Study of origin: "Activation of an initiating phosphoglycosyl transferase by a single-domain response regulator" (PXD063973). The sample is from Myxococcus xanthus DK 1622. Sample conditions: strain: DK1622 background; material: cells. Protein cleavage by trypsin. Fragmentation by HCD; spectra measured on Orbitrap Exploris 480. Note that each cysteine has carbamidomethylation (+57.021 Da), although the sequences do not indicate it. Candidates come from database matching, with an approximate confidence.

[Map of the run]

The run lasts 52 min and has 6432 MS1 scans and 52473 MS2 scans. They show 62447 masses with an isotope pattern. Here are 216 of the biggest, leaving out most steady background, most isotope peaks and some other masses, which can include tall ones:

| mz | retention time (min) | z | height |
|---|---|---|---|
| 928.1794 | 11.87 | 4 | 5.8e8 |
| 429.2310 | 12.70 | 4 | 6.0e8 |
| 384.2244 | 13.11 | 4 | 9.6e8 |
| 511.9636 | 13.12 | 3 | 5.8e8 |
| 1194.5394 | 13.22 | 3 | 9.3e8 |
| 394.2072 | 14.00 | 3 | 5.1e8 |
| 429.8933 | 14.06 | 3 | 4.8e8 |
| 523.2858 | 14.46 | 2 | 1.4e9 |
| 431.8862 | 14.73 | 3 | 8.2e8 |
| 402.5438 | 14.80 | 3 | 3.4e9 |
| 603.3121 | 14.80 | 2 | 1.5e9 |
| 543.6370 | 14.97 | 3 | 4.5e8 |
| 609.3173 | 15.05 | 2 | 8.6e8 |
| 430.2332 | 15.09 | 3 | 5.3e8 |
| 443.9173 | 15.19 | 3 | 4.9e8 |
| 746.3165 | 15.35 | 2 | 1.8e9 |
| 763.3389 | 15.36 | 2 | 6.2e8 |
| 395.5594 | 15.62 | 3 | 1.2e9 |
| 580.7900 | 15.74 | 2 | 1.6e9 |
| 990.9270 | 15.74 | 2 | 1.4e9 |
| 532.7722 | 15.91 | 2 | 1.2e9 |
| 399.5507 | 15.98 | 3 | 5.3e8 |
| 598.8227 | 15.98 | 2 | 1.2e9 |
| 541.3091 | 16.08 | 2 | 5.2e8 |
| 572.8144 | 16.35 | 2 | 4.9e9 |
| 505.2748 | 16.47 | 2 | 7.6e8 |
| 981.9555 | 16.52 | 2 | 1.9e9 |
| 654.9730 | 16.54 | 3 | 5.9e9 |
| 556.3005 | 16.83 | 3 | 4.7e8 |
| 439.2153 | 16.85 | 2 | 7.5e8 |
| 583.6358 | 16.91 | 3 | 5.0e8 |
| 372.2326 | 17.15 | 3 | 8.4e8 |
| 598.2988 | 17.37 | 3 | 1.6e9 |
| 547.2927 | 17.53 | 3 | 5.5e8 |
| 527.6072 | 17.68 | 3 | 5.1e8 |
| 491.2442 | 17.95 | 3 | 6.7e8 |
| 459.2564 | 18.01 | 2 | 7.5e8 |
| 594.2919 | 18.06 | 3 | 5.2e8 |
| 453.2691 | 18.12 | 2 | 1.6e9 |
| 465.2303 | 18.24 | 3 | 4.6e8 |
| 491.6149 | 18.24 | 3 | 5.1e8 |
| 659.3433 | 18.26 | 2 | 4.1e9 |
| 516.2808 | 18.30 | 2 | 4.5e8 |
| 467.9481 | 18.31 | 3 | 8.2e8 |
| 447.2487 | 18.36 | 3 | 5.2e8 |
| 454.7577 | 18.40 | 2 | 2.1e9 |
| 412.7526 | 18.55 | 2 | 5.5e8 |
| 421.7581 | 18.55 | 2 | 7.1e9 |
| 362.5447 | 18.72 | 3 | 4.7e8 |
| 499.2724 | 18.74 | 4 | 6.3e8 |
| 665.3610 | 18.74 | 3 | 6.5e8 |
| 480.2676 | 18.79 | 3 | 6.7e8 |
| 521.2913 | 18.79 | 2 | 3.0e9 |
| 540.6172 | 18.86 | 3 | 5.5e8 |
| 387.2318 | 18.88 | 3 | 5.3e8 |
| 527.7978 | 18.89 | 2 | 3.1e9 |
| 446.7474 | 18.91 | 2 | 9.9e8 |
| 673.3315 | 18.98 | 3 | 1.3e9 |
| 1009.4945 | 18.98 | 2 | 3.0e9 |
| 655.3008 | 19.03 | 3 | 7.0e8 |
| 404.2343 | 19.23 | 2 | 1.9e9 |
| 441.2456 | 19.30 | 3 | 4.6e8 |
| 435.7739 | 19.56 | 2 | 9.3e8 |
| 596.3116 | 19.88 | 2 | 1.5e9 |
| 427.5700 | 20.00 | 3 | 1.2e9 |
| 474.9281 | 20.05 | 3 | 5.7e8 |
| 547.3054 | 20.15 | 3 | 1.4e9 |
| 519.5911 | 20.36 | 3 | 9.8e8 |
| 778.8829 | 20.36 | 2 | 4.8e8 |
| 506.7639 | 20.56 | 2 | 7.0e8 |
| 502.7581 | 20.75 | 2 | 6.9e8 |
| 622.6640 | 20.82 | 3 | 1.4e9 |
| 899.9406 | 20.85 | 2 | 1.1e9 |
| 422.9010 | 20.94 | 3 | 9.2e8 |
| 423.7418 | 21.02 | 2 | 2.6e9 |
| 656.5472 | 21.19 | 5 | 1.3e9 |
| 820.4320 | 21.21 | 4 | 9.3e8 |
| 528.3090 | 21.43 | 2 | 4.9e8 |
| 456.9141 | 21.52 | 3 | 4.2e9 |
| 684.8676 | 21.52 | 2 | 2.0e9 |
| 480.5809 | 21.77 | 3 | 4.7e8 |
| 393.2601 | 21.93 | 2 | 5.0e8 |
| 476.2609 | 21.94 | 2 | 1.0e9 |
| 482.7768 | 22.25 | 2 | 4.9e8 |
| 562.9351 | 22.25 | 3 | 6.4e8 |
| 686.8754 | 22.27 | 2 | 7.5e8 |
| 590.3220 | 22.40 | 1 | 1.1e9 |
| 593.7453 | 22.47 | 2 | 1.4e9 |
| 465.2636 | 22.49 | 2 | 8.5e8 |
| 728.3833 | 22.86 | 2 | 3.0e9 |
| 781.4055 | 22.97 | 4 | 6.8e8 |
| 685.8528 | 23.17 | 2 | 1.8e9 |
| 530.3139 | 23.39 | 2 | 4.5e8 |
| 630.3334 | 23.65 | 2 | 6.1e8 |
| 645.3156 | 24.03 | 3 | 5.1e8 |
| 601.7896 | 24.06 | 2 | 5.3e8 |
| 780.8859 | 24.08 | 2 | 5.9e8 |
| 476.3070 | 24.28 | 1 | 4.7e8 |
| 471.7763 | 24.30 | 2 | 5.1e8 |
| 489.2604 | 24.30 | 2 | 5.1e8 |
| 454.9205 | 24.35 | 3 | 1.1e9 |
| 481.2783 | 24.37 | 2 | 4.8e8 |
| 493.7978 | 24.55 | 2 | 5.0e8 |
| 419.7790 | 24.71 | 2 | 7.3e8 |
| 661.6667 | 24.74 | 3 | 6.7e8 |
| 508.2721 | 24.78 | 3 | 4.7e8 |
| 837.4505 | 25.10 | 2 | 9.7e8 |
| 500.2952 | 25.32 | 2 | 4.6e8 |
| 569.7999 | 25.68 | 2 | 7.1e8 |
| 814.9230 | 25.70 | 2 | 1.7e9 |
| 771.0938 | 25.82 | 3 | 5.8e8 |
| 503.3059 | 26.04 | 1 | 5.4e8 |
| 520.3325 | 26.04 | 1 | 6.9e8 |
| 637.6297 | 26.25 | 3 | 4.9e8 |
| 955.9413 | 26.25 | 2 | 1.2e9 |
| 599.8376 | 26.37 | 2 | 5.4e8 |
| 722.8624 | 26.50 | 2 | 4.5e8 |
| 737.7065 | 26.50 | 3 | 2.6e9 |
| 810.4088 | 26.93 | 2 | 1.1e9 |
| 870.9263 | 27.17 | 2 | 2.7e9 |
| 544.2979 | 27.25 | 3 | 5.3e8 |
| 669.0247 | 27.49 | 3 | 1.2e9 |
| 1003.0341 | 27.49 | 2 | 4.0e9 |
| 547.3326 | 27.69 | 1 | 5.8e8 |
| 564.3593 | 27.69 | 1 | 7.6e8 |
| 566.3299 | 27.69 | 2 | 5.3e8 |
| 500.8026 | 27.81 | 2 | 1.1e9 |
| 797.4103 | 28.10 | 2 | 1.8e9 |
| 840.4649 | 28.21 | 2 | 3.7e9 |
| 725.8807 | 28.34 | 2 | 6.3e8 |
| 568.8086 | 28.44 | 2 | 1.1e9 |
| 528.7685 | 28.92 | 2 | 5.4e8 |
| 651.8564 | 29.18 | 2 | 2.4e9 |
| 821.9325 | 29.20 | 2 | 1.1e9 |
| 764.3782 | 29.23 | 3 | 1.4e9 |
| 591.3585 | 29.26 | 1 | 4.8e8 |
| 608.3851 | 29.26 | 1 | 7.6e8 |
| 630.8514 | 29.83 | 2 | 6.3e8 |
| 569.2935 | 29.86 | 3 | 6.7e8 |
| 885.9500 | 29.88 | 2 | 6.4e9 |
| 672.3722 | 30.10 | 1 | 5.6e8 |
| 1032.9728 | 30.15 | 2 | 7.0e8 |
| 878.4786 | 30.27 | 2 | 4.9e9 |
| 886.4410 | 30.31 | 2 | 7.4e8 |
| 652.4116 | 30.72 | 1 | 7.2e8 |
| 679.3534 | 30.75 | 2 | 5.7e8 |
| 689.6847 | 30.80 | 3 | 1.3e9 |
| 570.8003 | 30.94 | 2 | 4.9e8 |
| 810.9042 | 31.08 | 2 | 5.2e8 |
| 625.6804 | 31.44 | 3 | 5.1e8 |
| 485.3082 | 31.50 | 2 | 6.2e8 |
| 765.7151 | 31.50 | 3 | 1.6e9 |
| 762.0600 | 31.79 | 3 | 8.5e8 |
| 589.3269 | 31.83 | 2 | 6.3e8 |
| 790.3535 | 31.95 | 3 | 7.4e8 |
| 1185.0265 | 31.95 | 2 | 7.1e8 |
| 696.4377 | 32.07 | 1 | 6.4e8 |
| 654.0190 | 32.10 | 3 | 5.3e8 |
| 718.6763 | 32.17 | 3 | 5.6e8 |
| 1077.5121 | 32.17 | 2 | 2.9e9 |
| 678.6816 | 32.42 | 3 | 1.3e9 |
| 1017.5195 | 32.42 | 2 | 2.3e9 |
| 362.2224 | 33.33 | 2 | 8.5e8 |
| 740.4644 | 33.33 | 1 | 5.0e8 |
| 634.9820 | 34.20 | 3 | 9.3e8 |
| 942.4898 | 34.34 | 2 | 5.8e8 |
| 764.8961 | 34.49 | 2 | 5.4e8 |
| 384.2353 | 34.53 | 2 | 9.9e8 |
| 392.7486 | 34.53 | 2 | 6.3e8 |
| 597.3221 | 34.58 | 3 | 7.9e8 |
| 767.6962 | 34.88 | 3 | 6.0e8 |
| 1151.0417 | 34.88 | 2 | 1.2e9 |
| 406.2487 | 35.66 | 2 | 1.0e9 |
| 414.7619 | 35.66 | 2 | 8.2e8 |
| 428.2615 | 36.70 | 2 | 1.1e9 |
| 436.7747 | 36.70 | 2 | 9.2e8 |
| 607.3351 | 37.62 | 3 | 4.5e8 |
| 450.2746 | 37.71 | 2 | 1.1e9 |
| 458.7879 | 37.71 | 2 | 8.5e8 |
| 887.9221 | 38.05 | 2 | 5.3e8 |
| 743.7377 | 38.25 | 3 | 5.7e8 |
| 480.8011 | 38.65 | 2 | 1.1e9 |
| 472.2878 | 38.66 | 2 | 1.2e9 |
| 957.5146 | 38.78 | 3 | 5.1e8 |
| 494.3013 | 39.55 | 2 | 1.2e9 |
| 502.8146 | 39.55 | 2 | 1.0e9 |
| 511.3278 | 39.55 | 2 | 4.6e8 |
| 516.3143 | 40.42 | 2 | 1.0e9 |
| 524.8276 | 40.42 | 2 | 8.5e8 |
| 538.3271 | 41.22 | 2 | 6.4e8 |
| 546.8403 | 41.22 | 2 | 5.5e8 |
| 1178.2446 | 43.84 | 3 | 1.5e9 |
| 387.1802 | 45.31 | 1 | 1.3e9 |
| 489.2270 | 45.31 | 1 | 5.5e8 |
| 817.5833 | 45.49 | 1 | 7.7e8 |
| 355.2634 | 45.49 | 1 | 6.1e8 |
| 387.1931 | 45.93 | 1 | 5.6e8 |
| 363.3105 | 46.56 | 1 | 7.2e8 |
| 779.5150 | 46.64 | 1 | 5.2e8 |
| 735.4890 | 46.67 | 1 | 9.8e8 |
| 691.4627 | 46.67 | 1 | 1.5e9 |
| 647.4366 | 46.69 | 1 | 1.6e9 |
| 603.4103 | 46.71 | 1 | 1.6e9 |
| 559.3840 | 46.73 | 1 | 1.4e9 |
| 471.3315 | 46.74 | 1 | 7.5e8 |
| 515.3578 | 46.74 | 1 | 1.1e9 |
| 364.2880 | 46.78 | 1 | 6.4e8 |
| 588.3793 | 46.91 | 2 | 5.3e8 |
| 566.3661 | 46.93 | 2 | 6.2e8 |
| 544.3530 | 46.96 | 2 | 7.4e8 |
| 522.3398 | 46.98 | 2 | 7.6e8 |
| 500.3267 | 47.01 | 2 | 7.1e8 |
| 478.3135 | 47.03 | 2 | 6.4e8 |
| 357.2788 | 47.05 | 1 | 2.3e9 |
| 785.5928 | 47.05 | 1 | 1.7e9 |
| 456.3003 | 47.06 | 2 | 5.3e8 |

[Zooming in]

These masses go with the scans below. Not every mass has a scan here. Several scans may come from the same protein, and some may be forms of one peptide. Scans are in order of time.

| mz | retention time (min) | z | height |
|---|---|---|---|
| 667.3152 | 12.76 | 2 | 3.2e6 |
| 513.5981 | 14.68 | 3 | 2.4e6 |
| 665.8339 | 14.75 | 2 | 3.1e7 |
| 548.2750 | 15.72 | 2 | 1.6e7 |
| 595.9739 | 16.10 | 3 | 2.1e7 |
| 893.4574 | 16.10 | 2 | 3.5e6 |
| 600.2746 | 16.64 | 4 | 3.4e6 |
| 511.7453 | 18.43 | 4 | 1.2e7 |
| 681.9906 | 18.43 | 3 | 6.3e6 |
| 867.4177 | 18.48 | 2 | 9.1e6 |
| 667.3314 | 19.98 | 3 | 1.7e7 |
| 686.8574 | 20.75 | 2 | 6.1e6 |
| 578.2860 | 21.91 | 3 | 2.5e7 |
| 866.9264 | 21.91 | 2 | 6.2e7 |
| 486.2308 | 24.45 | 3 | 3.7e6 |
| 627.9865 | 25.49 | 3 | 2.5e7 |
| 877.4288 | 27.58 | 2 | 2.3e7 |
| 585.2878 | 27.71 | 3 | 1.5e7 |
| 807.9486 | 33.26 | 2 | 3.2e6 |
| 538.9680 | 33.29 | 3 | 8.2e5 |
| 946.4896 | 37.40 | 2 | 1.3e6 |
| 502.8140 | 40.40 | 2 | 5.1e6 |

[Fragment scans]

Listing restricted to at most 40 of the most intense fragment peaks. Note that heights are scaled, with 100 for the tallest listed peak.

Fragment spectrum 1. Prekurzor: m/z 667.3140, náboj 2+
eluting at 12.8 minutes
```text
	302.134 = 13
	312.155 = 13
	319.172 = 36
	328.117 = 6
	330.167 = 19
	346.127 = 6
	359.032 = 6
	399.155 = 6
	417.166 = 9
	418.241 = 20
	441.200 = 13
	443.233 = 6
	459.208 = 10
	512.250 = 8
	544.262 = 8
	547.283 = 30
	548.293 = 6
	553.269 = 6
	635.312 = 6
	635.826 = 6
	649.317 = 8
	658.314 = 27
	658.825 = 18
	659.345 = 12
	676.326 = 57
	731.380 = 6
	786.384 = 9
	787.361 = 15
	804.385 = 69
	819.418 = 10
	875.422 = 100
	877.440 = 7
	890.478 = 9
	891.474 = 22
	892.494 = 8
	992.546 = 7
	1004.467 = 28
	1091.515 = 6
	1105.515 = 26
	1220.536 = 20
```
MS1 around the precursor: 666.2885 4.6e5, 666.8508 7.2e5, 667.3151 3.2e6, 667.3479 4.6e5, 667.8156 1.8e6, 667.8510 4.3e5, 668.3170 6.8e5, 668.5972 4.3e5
Fragment assignments:
- y3 +SGR, 319.172
- y4 +V, 418.241
- y5 +E, 547.283
- y6 +E, 676.326
- y7 +Q, 804.385
- y8 +A, 875.422
- y9 +E, 1004.467
- y10 +T, 1105.515
- y11 +D, 1220.536
- b3 +LDT, 330.167
- b4 +E, 459.208
- y7-18, 786.384
- y10-18^2, 544.262
- b3-18, 312.155
- b4-18, 441.200
- int(TEA), 302.134
- int(DTE-18), 328.117
- int(DTE), 346.127
Ranked matches:
#1 LDTEAQEEVSGR (prob. 99%)

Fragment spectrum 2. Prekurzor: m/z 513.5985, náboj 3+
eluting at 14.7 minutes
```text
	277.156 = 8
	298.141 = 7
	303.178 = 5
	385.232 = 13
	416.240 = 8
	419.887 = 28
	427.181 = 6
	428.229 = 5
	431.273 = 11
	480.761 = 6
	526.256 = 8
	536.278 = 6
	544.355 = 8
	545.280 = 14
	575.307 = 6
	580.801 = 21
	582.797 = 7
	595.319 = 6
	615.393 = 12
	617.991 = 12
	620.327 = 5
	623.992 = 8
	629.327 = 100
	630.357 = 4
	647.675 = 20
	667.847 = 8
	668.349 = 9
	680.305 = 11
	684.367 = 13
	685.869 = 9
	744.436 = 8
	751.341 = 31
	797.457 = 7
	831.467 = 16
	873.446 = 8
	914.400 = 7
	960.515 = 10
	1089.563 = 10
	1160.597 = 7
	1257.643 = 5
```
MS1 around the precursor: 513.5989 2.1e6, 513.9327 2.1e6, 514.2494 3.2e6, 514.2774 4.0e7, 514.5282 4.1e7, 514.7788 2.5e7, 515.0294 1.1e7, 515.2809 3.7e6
Fragment assignments:
- y8^2, 526.256
- y9^2 +L, 582.797
- y11^2 +AV, 667.847
- y11^2 isotope, 668.349
Ranked matches:
#1 GFAVLHDQQDRPR (prob. 80%)
Likely co-fragmented peptide: LAEQNKIPAEESEAIKQR (4+), giving y2 303.178, y3 431.273, y4 544.355, y5 615.393, b6 684.367, y6 744.436, b7 797.457, y7 831.467, y8 960.515, y10 1160.597, y11 1257.643

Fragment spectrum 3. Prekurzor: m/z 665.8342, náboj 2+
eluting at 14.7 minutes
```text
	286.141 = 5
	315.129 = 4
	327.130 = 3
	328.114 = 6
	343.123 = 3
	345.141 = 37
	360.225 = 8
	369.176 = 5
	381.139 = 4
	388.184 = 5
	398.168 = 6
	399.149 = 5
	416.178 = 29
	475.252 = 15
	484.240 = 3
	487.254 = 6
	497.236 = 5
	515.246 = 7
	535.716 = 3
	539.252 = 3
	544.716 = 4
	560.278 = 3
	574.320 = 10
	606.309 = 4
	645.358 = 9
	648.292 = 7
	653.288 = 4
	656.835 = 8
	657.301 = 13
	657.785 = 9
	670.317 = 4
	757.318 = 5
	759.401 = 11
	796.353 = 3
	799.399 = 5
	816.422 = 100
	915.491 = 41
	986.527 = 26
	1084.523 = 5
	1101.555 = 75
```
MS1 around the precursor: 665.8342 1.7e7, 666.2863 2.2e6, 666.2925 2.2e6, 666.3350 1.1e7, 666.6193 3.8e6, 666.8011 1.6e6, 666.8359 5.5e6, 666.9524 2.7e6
Fragment assignments:
- y3 +NVK, 360.225
- y4 +D, 475.252
- y5 +V, 574.320
- y6 +A, 645.358
- y7 +N, 759.401
- y8 +G, 816.422
- y9 +V, 915.491
- y10 +A, 986.527
- y11 +D, 1101.555
- b3 +TQD, 345.141
- b4 +A, 416.178
- b5 +V, 515.246
- y8-17, 799.399
- y11-17, 1084.523
- y12-18^2, 606.309
- b3-18, 327.130
- b3-17, 328.114
- b4-18, 398.168
- b4-17, 399.149
- b5-18, 497.236
- a4, 388.184
- a5, 487.254
- precursor-18^2, 656.835
- int(DAV), 286.141
- int(QDA), 315.129
Ranked matches:
#1 TQDAVGNAVDNVK (prob. 99%)

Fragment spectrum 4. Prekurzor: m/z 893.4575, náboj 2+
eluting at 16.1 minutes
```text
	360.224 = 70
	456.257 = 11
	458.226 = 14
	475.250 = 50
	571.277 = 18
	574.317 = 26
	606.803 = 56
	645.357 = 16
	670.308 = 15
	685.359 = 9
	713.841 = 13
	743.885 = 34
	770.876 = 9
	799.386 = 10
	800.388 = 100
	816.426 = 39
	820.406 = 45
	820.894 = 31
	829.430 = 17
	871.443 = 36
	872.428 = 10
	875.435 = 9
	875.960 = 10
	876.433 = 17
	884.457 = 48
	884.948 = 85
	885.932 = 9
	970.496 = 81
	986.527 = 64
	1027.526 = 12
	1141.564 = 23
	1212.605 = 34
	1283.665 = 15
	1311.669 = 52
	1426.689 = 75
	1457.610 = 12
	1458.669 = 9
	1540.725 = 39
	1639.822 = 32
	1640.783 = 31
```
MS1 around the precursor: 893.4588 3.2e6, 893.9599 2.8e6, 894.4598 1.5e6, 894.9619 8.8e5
Against scan 3, this peptide measures about 455.25 Da heavier. Shared peaks include scan 3's y3, y4, y5, y6, y8 and y10. Shifted by that mass: that scan's b3 to 800.388 (b7 here), b4 to 871.443 (b8 here), b5 to 970.496 (b9 here).
Fragment assignments:
- y3 +NVK, 360.224
- y4 +D, 475.250
- y5 +V, 574.317
- y6 +A, 645.357
- y8 +GN, 816.426
- y10 +AV, 986.527
- y14^2, 743.885
- b4, 456.257
- b6 +TQ, 685.359
- b7 +D, 800.388
- b8 +A, 871.443
- b9 +V, 970.496
- b10 +G, 1027.526
- b11 +N, 1141.564
- b11^2, 571.277
- b12 +A, 1212.605
- b12^2, 606.803
- b13 +V, 1311.669
- b14 +D, 1426.689
- b14^2, 713.841
- b15 +N, 1540.725
- b15^2, 770.876
- b16 +V, 1639.822
- b16^2, 820.406
- y4-17, 458.226
- y8-17, 799.386
- a13, 1283.665
- precursor-18^2, 884.457
- precursor-17^2, 884.948
Ranked matches:
#1 AIDRTQDAVGNAVDNVK (prob. 99%)

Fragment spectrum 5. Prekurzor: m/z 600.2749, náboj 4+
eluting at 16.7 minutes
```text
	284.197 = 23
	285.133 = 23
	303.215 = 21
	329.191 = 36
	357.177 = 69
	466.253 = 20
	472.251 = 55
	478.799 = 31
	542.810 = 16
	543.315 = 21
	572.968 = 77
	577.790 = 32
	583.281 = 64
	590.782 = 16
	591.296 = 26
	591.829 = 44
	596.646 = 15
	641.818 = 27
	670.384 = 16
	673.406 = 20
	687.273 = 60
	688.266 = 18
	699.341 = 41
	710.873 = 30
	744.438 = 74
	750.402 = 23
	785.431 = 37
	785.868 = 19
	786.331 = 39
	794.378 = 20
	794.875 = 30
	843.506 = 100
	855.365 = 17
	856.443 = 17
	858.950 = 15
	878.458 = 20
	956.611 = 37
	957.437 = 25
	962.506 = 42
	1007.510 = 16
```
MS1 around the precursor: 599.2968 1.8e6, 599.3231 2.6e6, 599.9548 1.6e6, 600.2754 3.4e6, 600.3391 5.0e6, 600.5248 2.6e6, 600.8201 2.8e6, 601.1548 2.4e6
Fragment assignments:
- y3 +GPR, 329.191
- y4 +H, 466.253
- y7 +GNL, 750.402
- y8 +Q, 878.458
- y9 +E, 1007.510
- y10^2 +F, 577.790
- y12^2 +GA, 641.818
- y13^2 +D, 699.341
- b2 +FH, 285.133
- b6, 687.273
- b7 +V, 786.331
- b8-18, 855.365
Ranked matches:
#1 FHESGEVSQDGAFEQGNLHGPR (prob. 99%)

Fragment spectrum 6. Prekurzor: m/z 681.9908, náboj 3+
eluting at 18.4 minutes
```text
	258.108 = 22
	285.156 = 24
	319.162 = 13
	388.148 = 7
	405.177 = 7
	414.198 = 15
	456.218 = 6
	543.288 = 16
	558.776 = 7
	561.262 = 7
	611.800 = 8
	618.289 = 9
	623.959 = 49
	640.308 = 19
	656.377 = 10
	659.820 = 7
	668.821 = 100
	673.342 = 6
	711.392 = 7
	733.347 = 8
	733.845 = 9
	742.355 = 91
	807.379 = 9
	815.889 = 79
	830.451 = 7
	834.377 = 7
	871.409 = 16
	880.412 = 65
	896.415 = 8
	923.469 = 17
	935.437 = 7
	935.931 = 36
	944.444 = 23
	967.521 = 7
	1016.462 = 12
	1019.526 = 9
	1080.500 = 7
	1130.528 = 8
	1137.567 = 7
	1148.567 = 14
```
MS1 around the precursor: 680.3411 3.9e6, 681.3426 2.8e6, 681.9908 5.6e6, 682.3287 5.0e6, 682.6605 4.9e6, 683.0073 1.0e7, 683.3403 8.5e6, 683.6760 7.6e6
Fragment assignments:
- y3 +DGK, 319.162
- y4 +H, 456.218
- y6 +RV, 711.392
- y8 +PD, 923.469
- y11^2 +GNQ, 611.800
- y12^2 +G, 640.308
- y13^2 +G, 668.821
- y14^2 +F, 742.355
- y15^2 +F, 815.889
- y16^2 +E, 880.412
- y17^2 +Q, 944.444
- b3 +GVQ, 285.156
- b4 +E, 414.198
- b5 +F, 561.262
- y13-18^2, 659.820
- y14-18^2, 733.347
- y14-17^2, 733.845
- y15-17^2, 807.379
- y16-18^2, 871.409
- y17-18^2, 935.437
- y17-17^2, 935.931
- int(QE), 258.108
- int(QEF), 405.177
Ranked matches:
#1 GVQEFFGGGNQPDRVHDGK (prob. 99%)

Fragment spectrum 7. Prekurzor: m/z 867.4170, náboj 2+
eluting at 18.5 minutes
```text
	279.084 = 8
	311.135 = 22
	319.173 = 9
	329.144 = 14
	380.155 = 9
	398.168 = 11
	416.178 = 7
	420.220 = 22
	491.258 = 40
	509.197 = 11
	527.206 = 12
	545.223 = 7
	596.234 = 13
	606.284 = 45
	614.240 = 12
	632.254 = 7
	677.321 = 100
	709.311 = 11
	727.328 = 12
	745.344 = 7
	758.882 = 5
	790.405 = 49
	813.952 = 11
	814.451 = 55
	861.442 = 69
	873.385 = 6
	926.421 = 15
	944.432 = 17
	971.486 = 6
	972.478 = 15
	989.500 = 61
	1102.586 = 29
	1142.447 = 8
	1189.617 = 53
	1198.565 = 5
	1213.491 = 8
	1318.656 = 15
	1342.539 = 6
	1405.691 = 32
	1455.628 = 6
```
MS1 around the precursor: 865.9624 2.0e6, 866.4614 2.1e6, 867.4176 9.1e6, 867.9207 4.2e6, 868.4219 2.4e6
Fragment assignments:
- y3 +GSR, 319.173
- y4 +T, 420.220
- y5 +A, 491.258
- y6 +N[Deamidated], 606.284
- y7 +A, 677.321
- y8 +I, 790.405
- y9 +A, 861.442
- y10 +Q, 989.500
- y11 +L, 1102.586
- y12 +S, 1189.617
- y13 +E, 1318.656
- y14 +S, 1405.691
- b3 +EAQ, 329.144
- b4 +S, 416.178
- b5 +E, 545.223
- b6 +S, 632.254
- b9 +LQA, 944.432
- y10-18, 971.486
- y10-17, 972.478
- b3-18, 311.135
- b4-18, 398.168
- b5-18, 527.206
- b6-18, 614.240
- b7-18, 727.328
- b9-18, 926.421
Ranked matches:
#1 EAQSESLQAIAN[Deamidated]ATGSR (prob. 99%)

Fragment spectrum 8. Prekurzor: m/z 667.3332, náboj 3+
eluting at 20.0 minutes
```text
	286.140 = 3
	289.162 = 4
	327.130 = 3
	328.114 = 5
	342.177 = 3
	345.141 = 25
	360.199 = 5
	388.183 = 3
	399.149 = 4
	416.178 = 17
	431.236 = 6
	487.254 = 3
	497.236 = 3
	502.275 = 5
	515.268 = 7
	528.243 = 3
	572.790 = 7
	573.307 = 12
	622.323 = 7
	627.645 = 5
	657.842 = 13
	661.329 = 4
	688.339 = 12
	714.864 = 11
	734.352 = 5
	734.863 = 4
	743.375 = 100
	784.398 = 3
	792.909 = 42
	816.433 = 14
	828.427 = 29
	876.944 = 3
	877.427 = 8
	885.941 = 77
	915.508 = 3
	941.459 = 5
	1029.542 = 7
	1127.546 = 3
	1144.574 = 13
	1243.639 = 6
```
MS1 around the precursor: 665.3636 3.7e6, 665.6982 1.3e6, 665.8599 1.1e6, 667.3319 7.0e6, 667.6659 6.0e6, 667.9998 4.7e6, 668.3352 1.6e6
Relative to scan 3, this peptide measures about 669.32 Da heavier. Shared peaks include that scan's b3 and b4. Moved by the same mass: scan 3's y3 to 1029.542 (y11 here), y4 to 1144.574 (y12 here), y5 to 1243.639 (y13 here).
Fragment assignments:
- y3 +GGR, 289.162
- y4 +A, 360.199
- y5 +A, 431.236
- y6 +A, 502.275
- y7 +A, 573.307
- y8 +D, 688.339
- y9 +K, 816.433
- y10 +V, 915.508
- y11 +N, 1029.542
- y12 +D, 1144.574
- y12^2, 572.790
- y13 +V, 1243.639
- y13^2, 622.323
- y14^2 +A, 657.842
- y15^2 +N, 714.864
- y16^2 +G, 743.375
- y17^2 +V, 792.909
- y18^2 +A, 828.427
- y19^2 +D, 885.941
- b3 +TQD, 345.141
- b4 +A, 416.178
- y12-17, 1127.546
- y16-17^2, 734.863
- y17-17^2, 784.398
- y19-18^2, 876.944
- y19-17^2, 877.427
- y20-17^2, 941.459
- b3-18, 327.130
- b3-17, 328.114
- b4-17, 399.149
- b5-18, 497.236
- a4, 388.183
- precursor-18^3, 661.329
- int(DAV), 286.140
- int(AVGN), 342.177
Ranked matches:
#1 TQDAVGNAVDNVKDAAAAGGR (prob. 99%)

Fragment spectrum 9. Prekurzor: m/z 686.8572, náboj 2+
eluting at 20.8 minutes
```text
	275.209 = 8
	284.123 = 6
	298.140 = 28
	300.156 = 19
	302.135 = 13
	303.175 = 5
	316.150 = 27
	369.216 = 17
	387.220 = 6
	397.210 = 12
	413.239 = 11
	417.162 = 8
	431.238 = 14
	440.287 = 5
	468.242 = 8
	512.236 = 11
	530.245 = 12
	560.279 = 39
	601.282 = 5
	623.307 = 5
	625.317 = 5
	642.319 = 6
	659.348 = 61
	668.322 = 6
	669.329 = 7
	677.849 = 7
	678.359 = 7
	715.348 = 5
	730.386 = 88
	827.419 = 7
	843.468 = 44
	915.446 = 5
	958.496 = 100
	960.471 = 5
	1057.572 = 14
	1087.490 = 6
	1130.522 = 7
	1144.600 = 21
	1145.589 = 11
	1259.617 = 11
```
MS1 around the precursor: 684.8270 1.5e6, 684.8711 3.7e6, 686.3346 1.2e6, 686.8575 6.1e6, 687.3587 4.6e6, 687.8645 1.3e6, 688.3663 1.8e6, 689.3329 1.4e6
Fragment assignments:
- y2 +QR, 303.175
- y3 +Q, 431.238
- y4 +E, 560.279
- y5 +V, 659.348
- y6 +A, 730.386
- y7 +L, 843.468
- y8 +D, 958.496
- y9 +V, 1057.572
- y10 +S, 1144.600
- y11 +D, 1259.617
- b3 +LDS, 316.150
- b5 +VD, 530.245
- y5-17, 642.319
- b3-18, 298.140
- b4-18, 397.210
- b5-18, 512.236
- b6-18, 625.317
- precursor-18^2, 677.849
- int(DSV-18), 284.123
- int(DLA), 300.156
- int(DSV), 302.135
- int(LAVE), 413.239
- int(DSVD), 417.162
Ranked matches:
#1 LDSVDLAVEQQR (prob. 99%)

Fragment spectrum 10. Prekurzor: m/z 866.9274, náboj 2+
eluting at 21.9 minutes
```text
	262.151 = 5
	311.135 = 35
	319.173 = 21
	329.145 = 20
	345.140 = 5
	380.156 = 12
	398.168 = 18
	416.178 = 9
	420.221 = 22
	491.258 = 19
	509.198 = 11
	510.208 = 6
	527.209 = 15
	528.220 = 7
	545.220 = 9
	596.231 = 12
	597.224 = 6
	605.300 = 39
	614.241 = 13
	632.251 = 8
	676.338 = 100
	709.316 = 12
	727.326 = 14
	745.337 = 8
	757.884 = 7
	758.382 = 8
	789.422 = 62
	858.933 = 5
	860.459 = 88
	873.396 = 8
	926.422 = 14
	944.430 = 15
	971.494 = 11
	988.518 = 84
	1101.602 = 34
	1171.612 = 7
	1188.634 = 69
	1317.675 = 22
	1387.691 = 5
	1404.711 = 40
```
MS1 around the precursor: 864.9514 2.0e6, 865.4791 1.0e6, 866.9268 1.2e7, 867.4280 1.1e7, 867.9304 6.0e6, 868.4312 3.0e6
Relative to scan 7, this peptide measures about 0.98 Da lighter. Recurring here: that scan's b3, b4, b5, b6, b9, y3, y4 and y5. Moved by the same mass: scan 7's y6 to 605.300, y7 to 676.338, y8 to 789.422, y9 to 860.459, y10 to 988.518.
Fragment assignments:
- y2 +SR, 262.151
- y3 +G, 319.173
- y4 +T, 420.221
- y5 +A, 491.258
- y6 +N, 605.300
- y7 +A, 676.338
- y8 +I, 789.422
- y9 +A, 860.459
- y10 +Q, 988.518
- y11 +L, 1101.602
- y12 +S, 1188.634
- y13 +E, 1317.675
- y14 +S, 1404.711
- b3 +EAQ, 329.145
- b4 +S, 416.178
- b5 +E, 545.220
- b6 +S, 632.251
- b7 +L, 745.337
- b8 +Q, 873.396
- b9 +A, 944.430
- y10-17, 971.494
- y12-17, 1171.612
- y14-17, 1387.691
- y15-18^2, 757.884
- y15-17^2, 758.382
- b3-18, 311.135
- b4-18, 398.168
- b5-18, 527.209
- b6-18, 614.241
- b7-18, 727.326
- b9-18, 926.422
- int(QSE), 345.140
Ranked matches:
#1 EAQSESLQAIANATGSR (prob. 99%)

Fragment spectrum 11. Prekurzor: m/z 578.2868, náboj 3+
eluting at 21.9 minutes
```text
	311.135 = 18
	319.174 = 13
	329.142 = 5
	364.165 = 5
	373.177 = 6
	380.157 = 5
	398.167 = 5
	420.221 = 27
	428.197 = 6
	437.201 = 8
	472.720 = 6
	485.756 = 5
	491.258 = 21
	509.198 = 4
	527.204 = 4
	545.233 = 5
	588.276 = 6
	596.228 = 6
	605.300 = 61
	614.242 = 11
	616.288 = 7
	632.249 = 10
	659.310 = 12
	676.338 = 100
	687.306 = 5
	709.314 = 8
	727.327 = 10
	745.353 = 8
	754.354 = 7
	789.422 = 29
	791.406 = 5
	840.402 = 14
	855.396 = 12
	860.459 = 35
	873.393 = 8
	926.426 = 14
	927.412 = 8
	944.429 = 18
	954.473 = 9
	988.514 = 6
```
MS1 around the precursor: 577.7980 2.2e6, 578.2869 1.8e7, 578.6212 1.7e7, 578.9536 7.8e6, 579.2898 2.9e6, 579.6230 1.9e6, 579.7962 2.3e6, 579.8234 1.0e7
The same neutral mass as scan 10, in a different charge state and at about the same time. Shared peaks include that scan's y3, y4, y5, y6, y7, y8, y9 and y10.
Fragment assignments:
- y3 +GSR, 319.174
- y4 +T, 420.221
- y5 +A, 491.258
- y6 +N, 605.300
- y7 +A, 676.338
- y8 +I, 789.422
- y9 +A, 860.459
- y10 +Q, 988.514
- b3 +EAQ, 329.142
- b6 +SES, 632.249
- b8 +LQ, 873.393
- b9 +A, 944.429
- y6-17, 588.276
- y7-17, 659.310
- y10-18^2, 485.756
- b3-18, 311.135
- b4-18, 398.167
- b5-18, 527.204
- b6-18, 614.242
- b7-18, 727.327
- b8-18, 855.396
- b9-18, 926.426
- b9-17, 927.412
Ranked matches:
#1 EAQSESLQAIANATGSR (prob. 99%)

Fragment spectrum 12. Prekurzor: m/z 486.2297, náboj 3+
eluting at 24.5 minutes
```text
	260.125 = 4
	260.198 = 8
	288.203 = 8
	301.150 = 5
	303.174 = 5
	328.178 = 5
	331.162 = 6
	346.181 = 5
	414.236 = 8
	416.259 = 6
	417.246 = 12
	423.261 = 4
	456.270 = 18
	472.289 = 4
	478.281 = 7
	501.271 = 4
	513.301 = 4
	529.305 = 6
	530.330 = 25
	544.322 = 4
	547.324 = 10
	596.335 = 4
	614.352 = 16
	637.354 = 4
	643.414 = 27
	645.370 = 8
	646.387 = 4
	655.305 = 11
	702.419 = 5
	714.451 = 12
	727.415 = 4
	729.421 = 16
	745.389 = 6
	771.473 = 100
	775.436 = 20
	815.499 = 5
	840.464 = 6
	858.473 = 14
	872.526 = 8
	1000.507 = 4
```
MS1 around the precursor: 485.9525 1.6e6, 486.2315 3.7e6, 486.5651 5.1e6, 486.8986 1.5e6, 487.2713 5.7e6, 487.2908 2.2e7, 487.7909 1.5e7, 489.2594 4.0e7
Fragment assignments:
- y2 +LK, 260.198
- y3 +Y, 423.261
- y5 +DV, 637.354
- y8 +SFE, 1000.507
- y11^2 +DGH, 655.305
Ranked matches:
#1 FDGHSFEDVYLK (prob. 85%)

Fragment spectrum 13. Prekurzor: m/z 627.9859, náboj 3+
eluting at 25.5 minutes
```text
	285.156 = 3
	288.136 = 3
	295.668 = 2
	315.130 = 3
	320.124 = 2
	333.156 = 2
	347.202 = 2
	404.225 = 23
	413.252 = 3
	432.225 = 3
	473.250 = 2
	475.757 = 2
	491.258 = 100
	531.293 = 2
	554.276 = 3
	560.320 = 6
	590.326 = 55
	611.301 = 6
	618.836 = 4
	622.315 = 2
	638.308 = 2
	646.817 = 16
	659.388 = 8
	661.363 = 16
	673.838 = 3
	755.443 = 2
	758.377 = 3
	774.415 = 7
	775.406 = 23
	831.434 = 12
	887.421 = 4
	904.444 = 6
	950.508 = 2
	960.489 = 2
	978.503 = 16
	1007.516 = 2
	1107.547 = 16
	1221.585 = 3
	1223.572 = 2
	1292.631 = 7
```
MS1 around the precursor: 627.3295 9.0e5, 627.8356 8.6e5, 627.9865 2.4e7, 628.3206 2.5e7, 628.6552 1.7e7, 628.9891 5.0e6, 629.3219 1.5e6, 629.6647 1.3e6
Fragment assignments:
- y3 +TAR, 347.202
- y4 +G, 404.225
- y5 +S, 491.258
- y6 +V, 590.326
- y6^2, 295.668
- y7 +A, 661.363
- y8 +N, 775.406
- y9 +E, 904.444
- y12 +DGF, 1223.572
- b4, 413.252
- b5 +F, 560.320
- b6 +V, 659.388
- b7 +D, 774.415
- b8 +G, 831.434
- b9 +F, 978.503
- b10 +E, 1107.547
- b10^2, 554.276
- b11 +N, 1221.585
- b11^2, 611.301
- b12 +A, 1292.631
- b12^2, 646.817
- y5-18, 473.250
- y8-17, 758.377
- y9-17, 887.421
- b9-18, 960.489
- b12-17^2, 638.308
- a9, 950.508
- precursor-17^3, 622.315
- int(VGQ), 285.156
- int(ENA), 315.130
- int(DGF), 320.124
- int(GQF), 333.156
- int(VGQF), 432.225
Ranked matches:
#1 KVGQFVDGFENAVSGTAR (prob. 99%)

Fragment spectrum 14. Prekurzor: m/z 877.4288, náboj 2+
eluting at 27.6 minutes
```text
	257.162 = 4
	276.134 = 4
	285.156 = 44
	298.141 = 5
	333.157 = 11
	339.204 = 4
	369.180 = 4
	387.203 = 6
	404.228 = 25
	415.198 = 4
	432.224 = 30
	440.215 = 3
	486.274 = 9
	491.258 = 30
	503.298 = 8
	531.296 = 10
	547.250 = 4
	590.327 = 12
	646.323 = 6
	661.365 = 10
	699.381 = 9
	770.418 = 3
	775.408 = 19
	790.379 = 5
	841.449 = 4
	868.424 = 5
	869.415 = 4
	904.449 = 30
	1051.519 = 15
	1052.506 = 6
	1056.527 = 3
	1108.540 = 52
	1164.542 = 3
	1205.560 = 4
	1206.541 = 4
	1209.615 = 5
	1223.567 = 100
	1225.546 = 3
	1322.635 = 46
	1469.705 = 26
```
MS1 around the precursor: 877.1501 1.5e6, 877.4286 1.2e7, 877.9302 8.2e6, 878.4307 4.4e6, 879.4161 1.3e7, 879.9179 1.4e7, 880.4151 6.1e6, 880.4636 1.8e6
Compared with scan 13, the neutral mass is about 128.09 Da lighter. The peaks in common include that scan's y4, y5, y6, y7, y8, y9 and y12. Moved by the same mass: that scan's b4 to 285.156 (b3 here), b5 to 432.224 (b4 here), b6 to 531.296 (b5 here), b7 to 646.323 (b6 here), b12 to 1164.542 (b11 here).
Fragment assignments:
- y4, 404.228
- y5 +S, 491.258
- y6 +V, 590.327
- y7 +A, 661.365
- y8 +N, 775.408
- y9 +E, 904.449
- y10 +F, 1051.519
- y11 +G, 1108.540
- y12 +D, 1223.567
- y13 +V, 1322.635
- y14 +F, 1469.705
- b3 +VGQ, 285.156
- b4 +F, 432.224
- b5 +V, 531.296
- b6 +D, 646.323
- b11, 1164.542
- y4-17, 387.203
- y12-18, 1205.560
- y12-17, 1206.541
- y15-18^2, 790.379
- b4-17, 415.198
- a3, 257.162
- a5, 503.298
- precursor-18^2, 868.424
- int(QF), 276.134
- int(GQF), 333.157
Ranked matches:
#1 VGQFVDGFENAVSGTAR (prob. 99%)

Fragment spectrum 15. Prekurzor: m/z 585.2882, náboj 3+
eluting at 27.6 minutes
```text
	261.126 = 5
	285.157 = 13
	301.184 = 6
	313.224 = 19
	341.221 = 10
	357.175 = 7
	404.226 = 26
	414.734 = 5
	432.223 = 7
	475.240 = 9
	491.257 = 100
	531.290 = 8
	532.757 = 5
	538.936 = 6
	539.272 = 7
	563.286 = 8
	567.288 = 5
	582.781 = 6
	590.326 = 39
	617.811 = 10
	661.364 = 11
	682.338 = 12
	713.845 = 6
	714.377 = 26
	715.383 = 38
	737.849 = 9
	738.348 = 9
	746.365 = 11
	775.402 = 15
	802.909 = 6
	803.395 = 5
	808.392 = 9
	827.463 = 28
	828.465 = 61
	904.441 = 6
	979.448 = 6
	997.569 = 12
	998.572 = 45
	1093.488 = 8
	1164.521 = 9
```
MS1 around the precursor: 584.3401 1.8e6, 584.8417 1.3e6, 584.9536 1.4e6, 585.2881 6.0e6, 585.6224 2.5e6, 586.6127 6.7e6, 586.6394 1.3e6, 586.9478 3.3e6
The same neutral mass as scan 14, at another charge and at about the same time. Shared peaks include that scan's b5, b11, y4, y5, y6, y7, y8 and y9.
Fragment assignments:
- y4, 404.226
- y5 +S, 491.257
- y6 +V, 590.326
- y7 +A, 661.364
- y8 +N, 775.402
- y9 +E, 904.441
- b3 +VGQ, 285.157
- b4 +F, 432.223
- b5 +V, 531.290
- b9, 979.448
- b10 +N, 1093.488
- b11 +A, 1164.521
Ranked matches:
#1 VGQFVDGFENAVSGTAR (prob. 99%)
Likely co-fragmented peptide: AVGILGDLQGPK (2+), giving y3 301.184, y7 714.377, y8 827.463, y10 997.569

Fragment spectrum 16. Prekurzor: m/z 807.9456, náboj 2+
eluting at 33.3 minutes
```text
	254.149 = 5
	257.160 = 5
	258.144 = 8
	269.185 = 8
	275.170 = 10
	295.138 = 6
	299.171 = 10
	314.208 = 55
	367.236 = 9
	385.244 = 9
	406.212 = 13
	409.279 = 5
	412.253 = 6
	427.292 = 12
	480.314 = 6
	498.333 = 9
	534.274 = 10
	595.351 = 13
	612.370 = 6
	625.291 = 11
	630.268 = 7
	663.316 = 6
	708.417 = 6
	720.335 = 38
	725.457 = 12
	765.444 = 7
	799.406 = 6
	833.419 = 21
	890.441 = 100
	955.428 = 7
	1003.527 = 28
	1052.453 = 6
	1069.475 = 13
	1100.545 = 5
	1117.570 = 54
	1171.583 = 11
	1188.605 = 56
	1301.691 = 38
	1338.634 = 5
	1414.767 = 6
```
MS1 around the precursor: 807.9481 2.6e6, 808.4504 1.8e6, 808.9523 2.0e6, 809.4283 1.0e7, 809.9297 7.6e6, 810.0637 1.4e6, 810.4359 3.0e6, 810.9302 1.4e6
Fragment assignments:
- y2 +QK, 275.170
- y3 +M, 406.212
- y4 +Q, 534.274
- y5 +E, 663.316
- y6 +G, 720.335
- y7 +L, 833.419
- y8 +G, 890.441
- y9 +L, 1003.527
- y10 +N, 1117.570
- y11 +A, 1188.605
- y12 +L, 1301.691
- y13 +I, 1414.767
- b3 +SLI, 314.208
- b4 +L, 427.292
- b5 +A, 498.333
- b6 +N, 612.370
- b7 +L, 725.457
- y2-18, 257.160
- y2-17, 258.144
- y10-17, 1100.545
- y11-17, 1171.583
- b4-18, 409.279
- b5-18, 480.314
- b6-17, 595.351
- b8-17, 765.444
- int(LAN), 299.171
- int(ILAN), 412.253
Ranked matches:
#1 SLILANLGLGEQMQK (prob. 99%)

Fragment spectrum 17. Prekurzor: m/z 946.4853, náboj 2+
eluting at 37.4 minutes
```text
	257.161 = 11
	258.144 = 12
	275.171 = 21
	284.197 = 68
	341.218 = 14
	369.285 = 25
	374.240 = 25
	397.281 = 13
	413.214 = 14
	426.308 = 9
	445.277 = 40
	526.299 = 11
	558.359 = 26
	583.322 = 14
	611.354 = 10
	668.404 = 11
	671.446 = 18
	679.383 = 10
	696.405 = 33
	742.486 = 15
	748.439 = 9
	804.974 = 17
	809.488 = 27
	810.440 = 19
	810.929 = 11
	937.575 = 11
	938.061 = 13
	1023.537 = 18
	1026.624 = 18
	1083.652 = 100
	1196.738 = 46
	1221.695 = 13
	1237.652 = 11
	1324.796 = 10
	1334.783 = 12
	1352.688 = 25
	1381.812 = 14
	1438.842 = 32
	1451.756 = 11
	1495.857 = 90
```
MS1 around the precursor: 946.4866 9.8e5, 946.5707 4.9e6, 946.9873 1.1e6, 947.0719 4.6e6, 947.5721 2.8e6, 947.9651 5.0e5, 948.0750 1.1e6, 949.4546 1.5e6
Fragment assignments:
- y9, 1023.537
- y11 +TL, 1237.652
- y12 +D, 1352.688
- y13 +V, 1451.756
- y15^2 +PA, 810.440
Ranked matches:
#1 GTNPAVDTLADALYTEIK (prob. 45%)
#2 GTNPAVDTLADALYTELK (prob. 45%)
Likely co-fragmented peptide: IGLIGGGQIGGNLALLAVQK (2+), giving y2 275.171, b3 284.197, y3 374.240, b4 397.281, y4 445.277, y5 558.359, y6 671.446, b8 696.405, b9 809.488, y10 1026.624, y11 1083.652, y12 1196.738, b14 1221.695, y13 1324.796, y14 1381.812, y16 1495.857

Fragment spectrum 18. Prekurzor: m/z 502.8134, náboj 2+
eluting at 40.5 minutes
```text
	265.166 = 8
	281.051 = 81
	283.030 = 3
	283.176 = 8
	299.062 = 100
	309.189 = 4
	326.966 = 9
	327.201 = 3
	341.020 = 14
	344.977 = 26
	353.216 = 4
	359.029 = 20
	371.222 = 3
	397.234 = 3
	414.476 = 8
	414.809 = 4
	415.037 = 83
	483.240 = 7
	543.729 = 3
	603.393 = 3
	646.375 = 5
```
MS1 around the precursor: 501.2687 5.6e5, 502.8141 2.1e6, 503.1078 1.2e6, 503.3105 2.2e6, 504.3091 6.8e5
Fragment assignments: no ion series assigned
Ranked matches: no confident match

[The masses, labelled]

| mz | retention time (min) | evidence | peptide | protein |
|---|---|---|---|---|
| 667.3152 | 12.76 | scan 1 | LDTEAQEEVSGR | Thioredoxin (Q1DA46) |
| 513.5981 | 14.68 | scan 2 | GFAVLHDQQDRPR (uncertain) | Thioredoxin (Q1DA46), if the peptide is right |
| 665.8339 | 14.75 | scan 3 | TQDAVGNAVDNVK | DUF676 domain-containing protein (Q1DAQ6) |
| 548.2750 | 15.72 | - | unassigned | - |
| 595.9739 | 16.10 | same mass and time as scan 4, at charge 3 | AIDRTQDAVGNAVDNVK | DUF676 domain-containing protein (Q1DAQ6) |
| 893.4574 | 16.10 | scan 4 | AIDRTQDAVGNAVDNVK | DUF676 domain-containing protein (Q1DAQ6) |
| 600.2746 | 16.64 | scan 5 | FHESGEVSQDGAFEQGNLHGPR | Thioredoxin (Q1DA46) |
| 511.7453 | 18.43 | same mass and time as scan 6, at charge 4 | GVQEFFGGGNQPDRVHDGK | DUF676 domain-containing protein (Q1DAQ6) |
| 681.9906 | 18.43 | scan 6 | GVQEFFGGGNQPDRVHDGK | DUF676 domain-containing protein (Q1DAQ6) |
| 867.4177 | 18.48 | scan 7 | EAQSESLQAIAN[Deamidated]ATGSR | DUF676 domain-containing protein (Q1DAQ6) |
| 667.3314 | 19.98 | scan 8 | TQDAVGNAVDNVKDAAAAGGR | DUF676 domain-containing protein (Q1DAQ6) |
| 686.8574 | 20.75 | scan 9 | LDSVDLAVEQQR | Thioredoxin (Q1DA46) |
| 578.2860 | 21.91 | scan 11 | EAQSESLQAIANATGSR | DUF676 domain-containing protein (Q1DAQ6) |
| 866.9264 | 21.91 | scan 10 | EAQSESLQAIANATGSR | DUF676 domain-containing protein (Q1DAQ6) |
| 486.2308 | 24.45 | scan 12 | FDGHSFEDVYLK | DUF676 domain-containing protein (Q1DAQ6) |
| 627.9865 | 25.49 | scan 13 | KVGQFVDGFENAVSGTAR | DUF676 domain-containing protein (Q1DAQ6) |
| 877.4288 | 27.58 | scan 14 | VGQFVDGFENAVSGTAR | DUF676 domain-containing protein (Q1DAQ6) |
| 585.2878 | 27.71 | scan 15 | VGQFVDGFENAVSGTAR | DUF676 domain-containing protein (Q1DAQ6) |
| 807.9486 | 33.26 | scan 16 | SLILANLGLGEQMQK | Thioredoxin (Q1DA46) |
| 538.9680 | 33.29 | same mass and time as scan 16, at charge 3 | SLILANLGLGEQMQK | Thioredoxin (Q1DA46) |
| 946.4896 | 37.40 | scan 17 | GTNPAVDTLADALYTEIK (I or L uncertain) | DUF676 domain-containing protein (Q1DAQ6) |
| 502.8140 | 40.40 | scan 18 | unassigned | - |

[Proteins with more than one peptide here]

- Scans 1, 5, 9 and 16: 4 peptides of Thioredoxin (MXAN_2256, Q1DA46). These scans cover residues 57-68, 105-116, 187-208 and 510-524 of its 765 residues. Scan 2 may belong here too.
- Scans 3, 4, 6, 7, 8, 10, 11, 12, 13, 14, 15 and 17: 9 peptides of DUF676 domain-containing protein (MXAN_2037, Q1DAQ6). These scans cover residues 21-63, 75-93, 137-153, 179-196 and 306-317 of its 332 residues.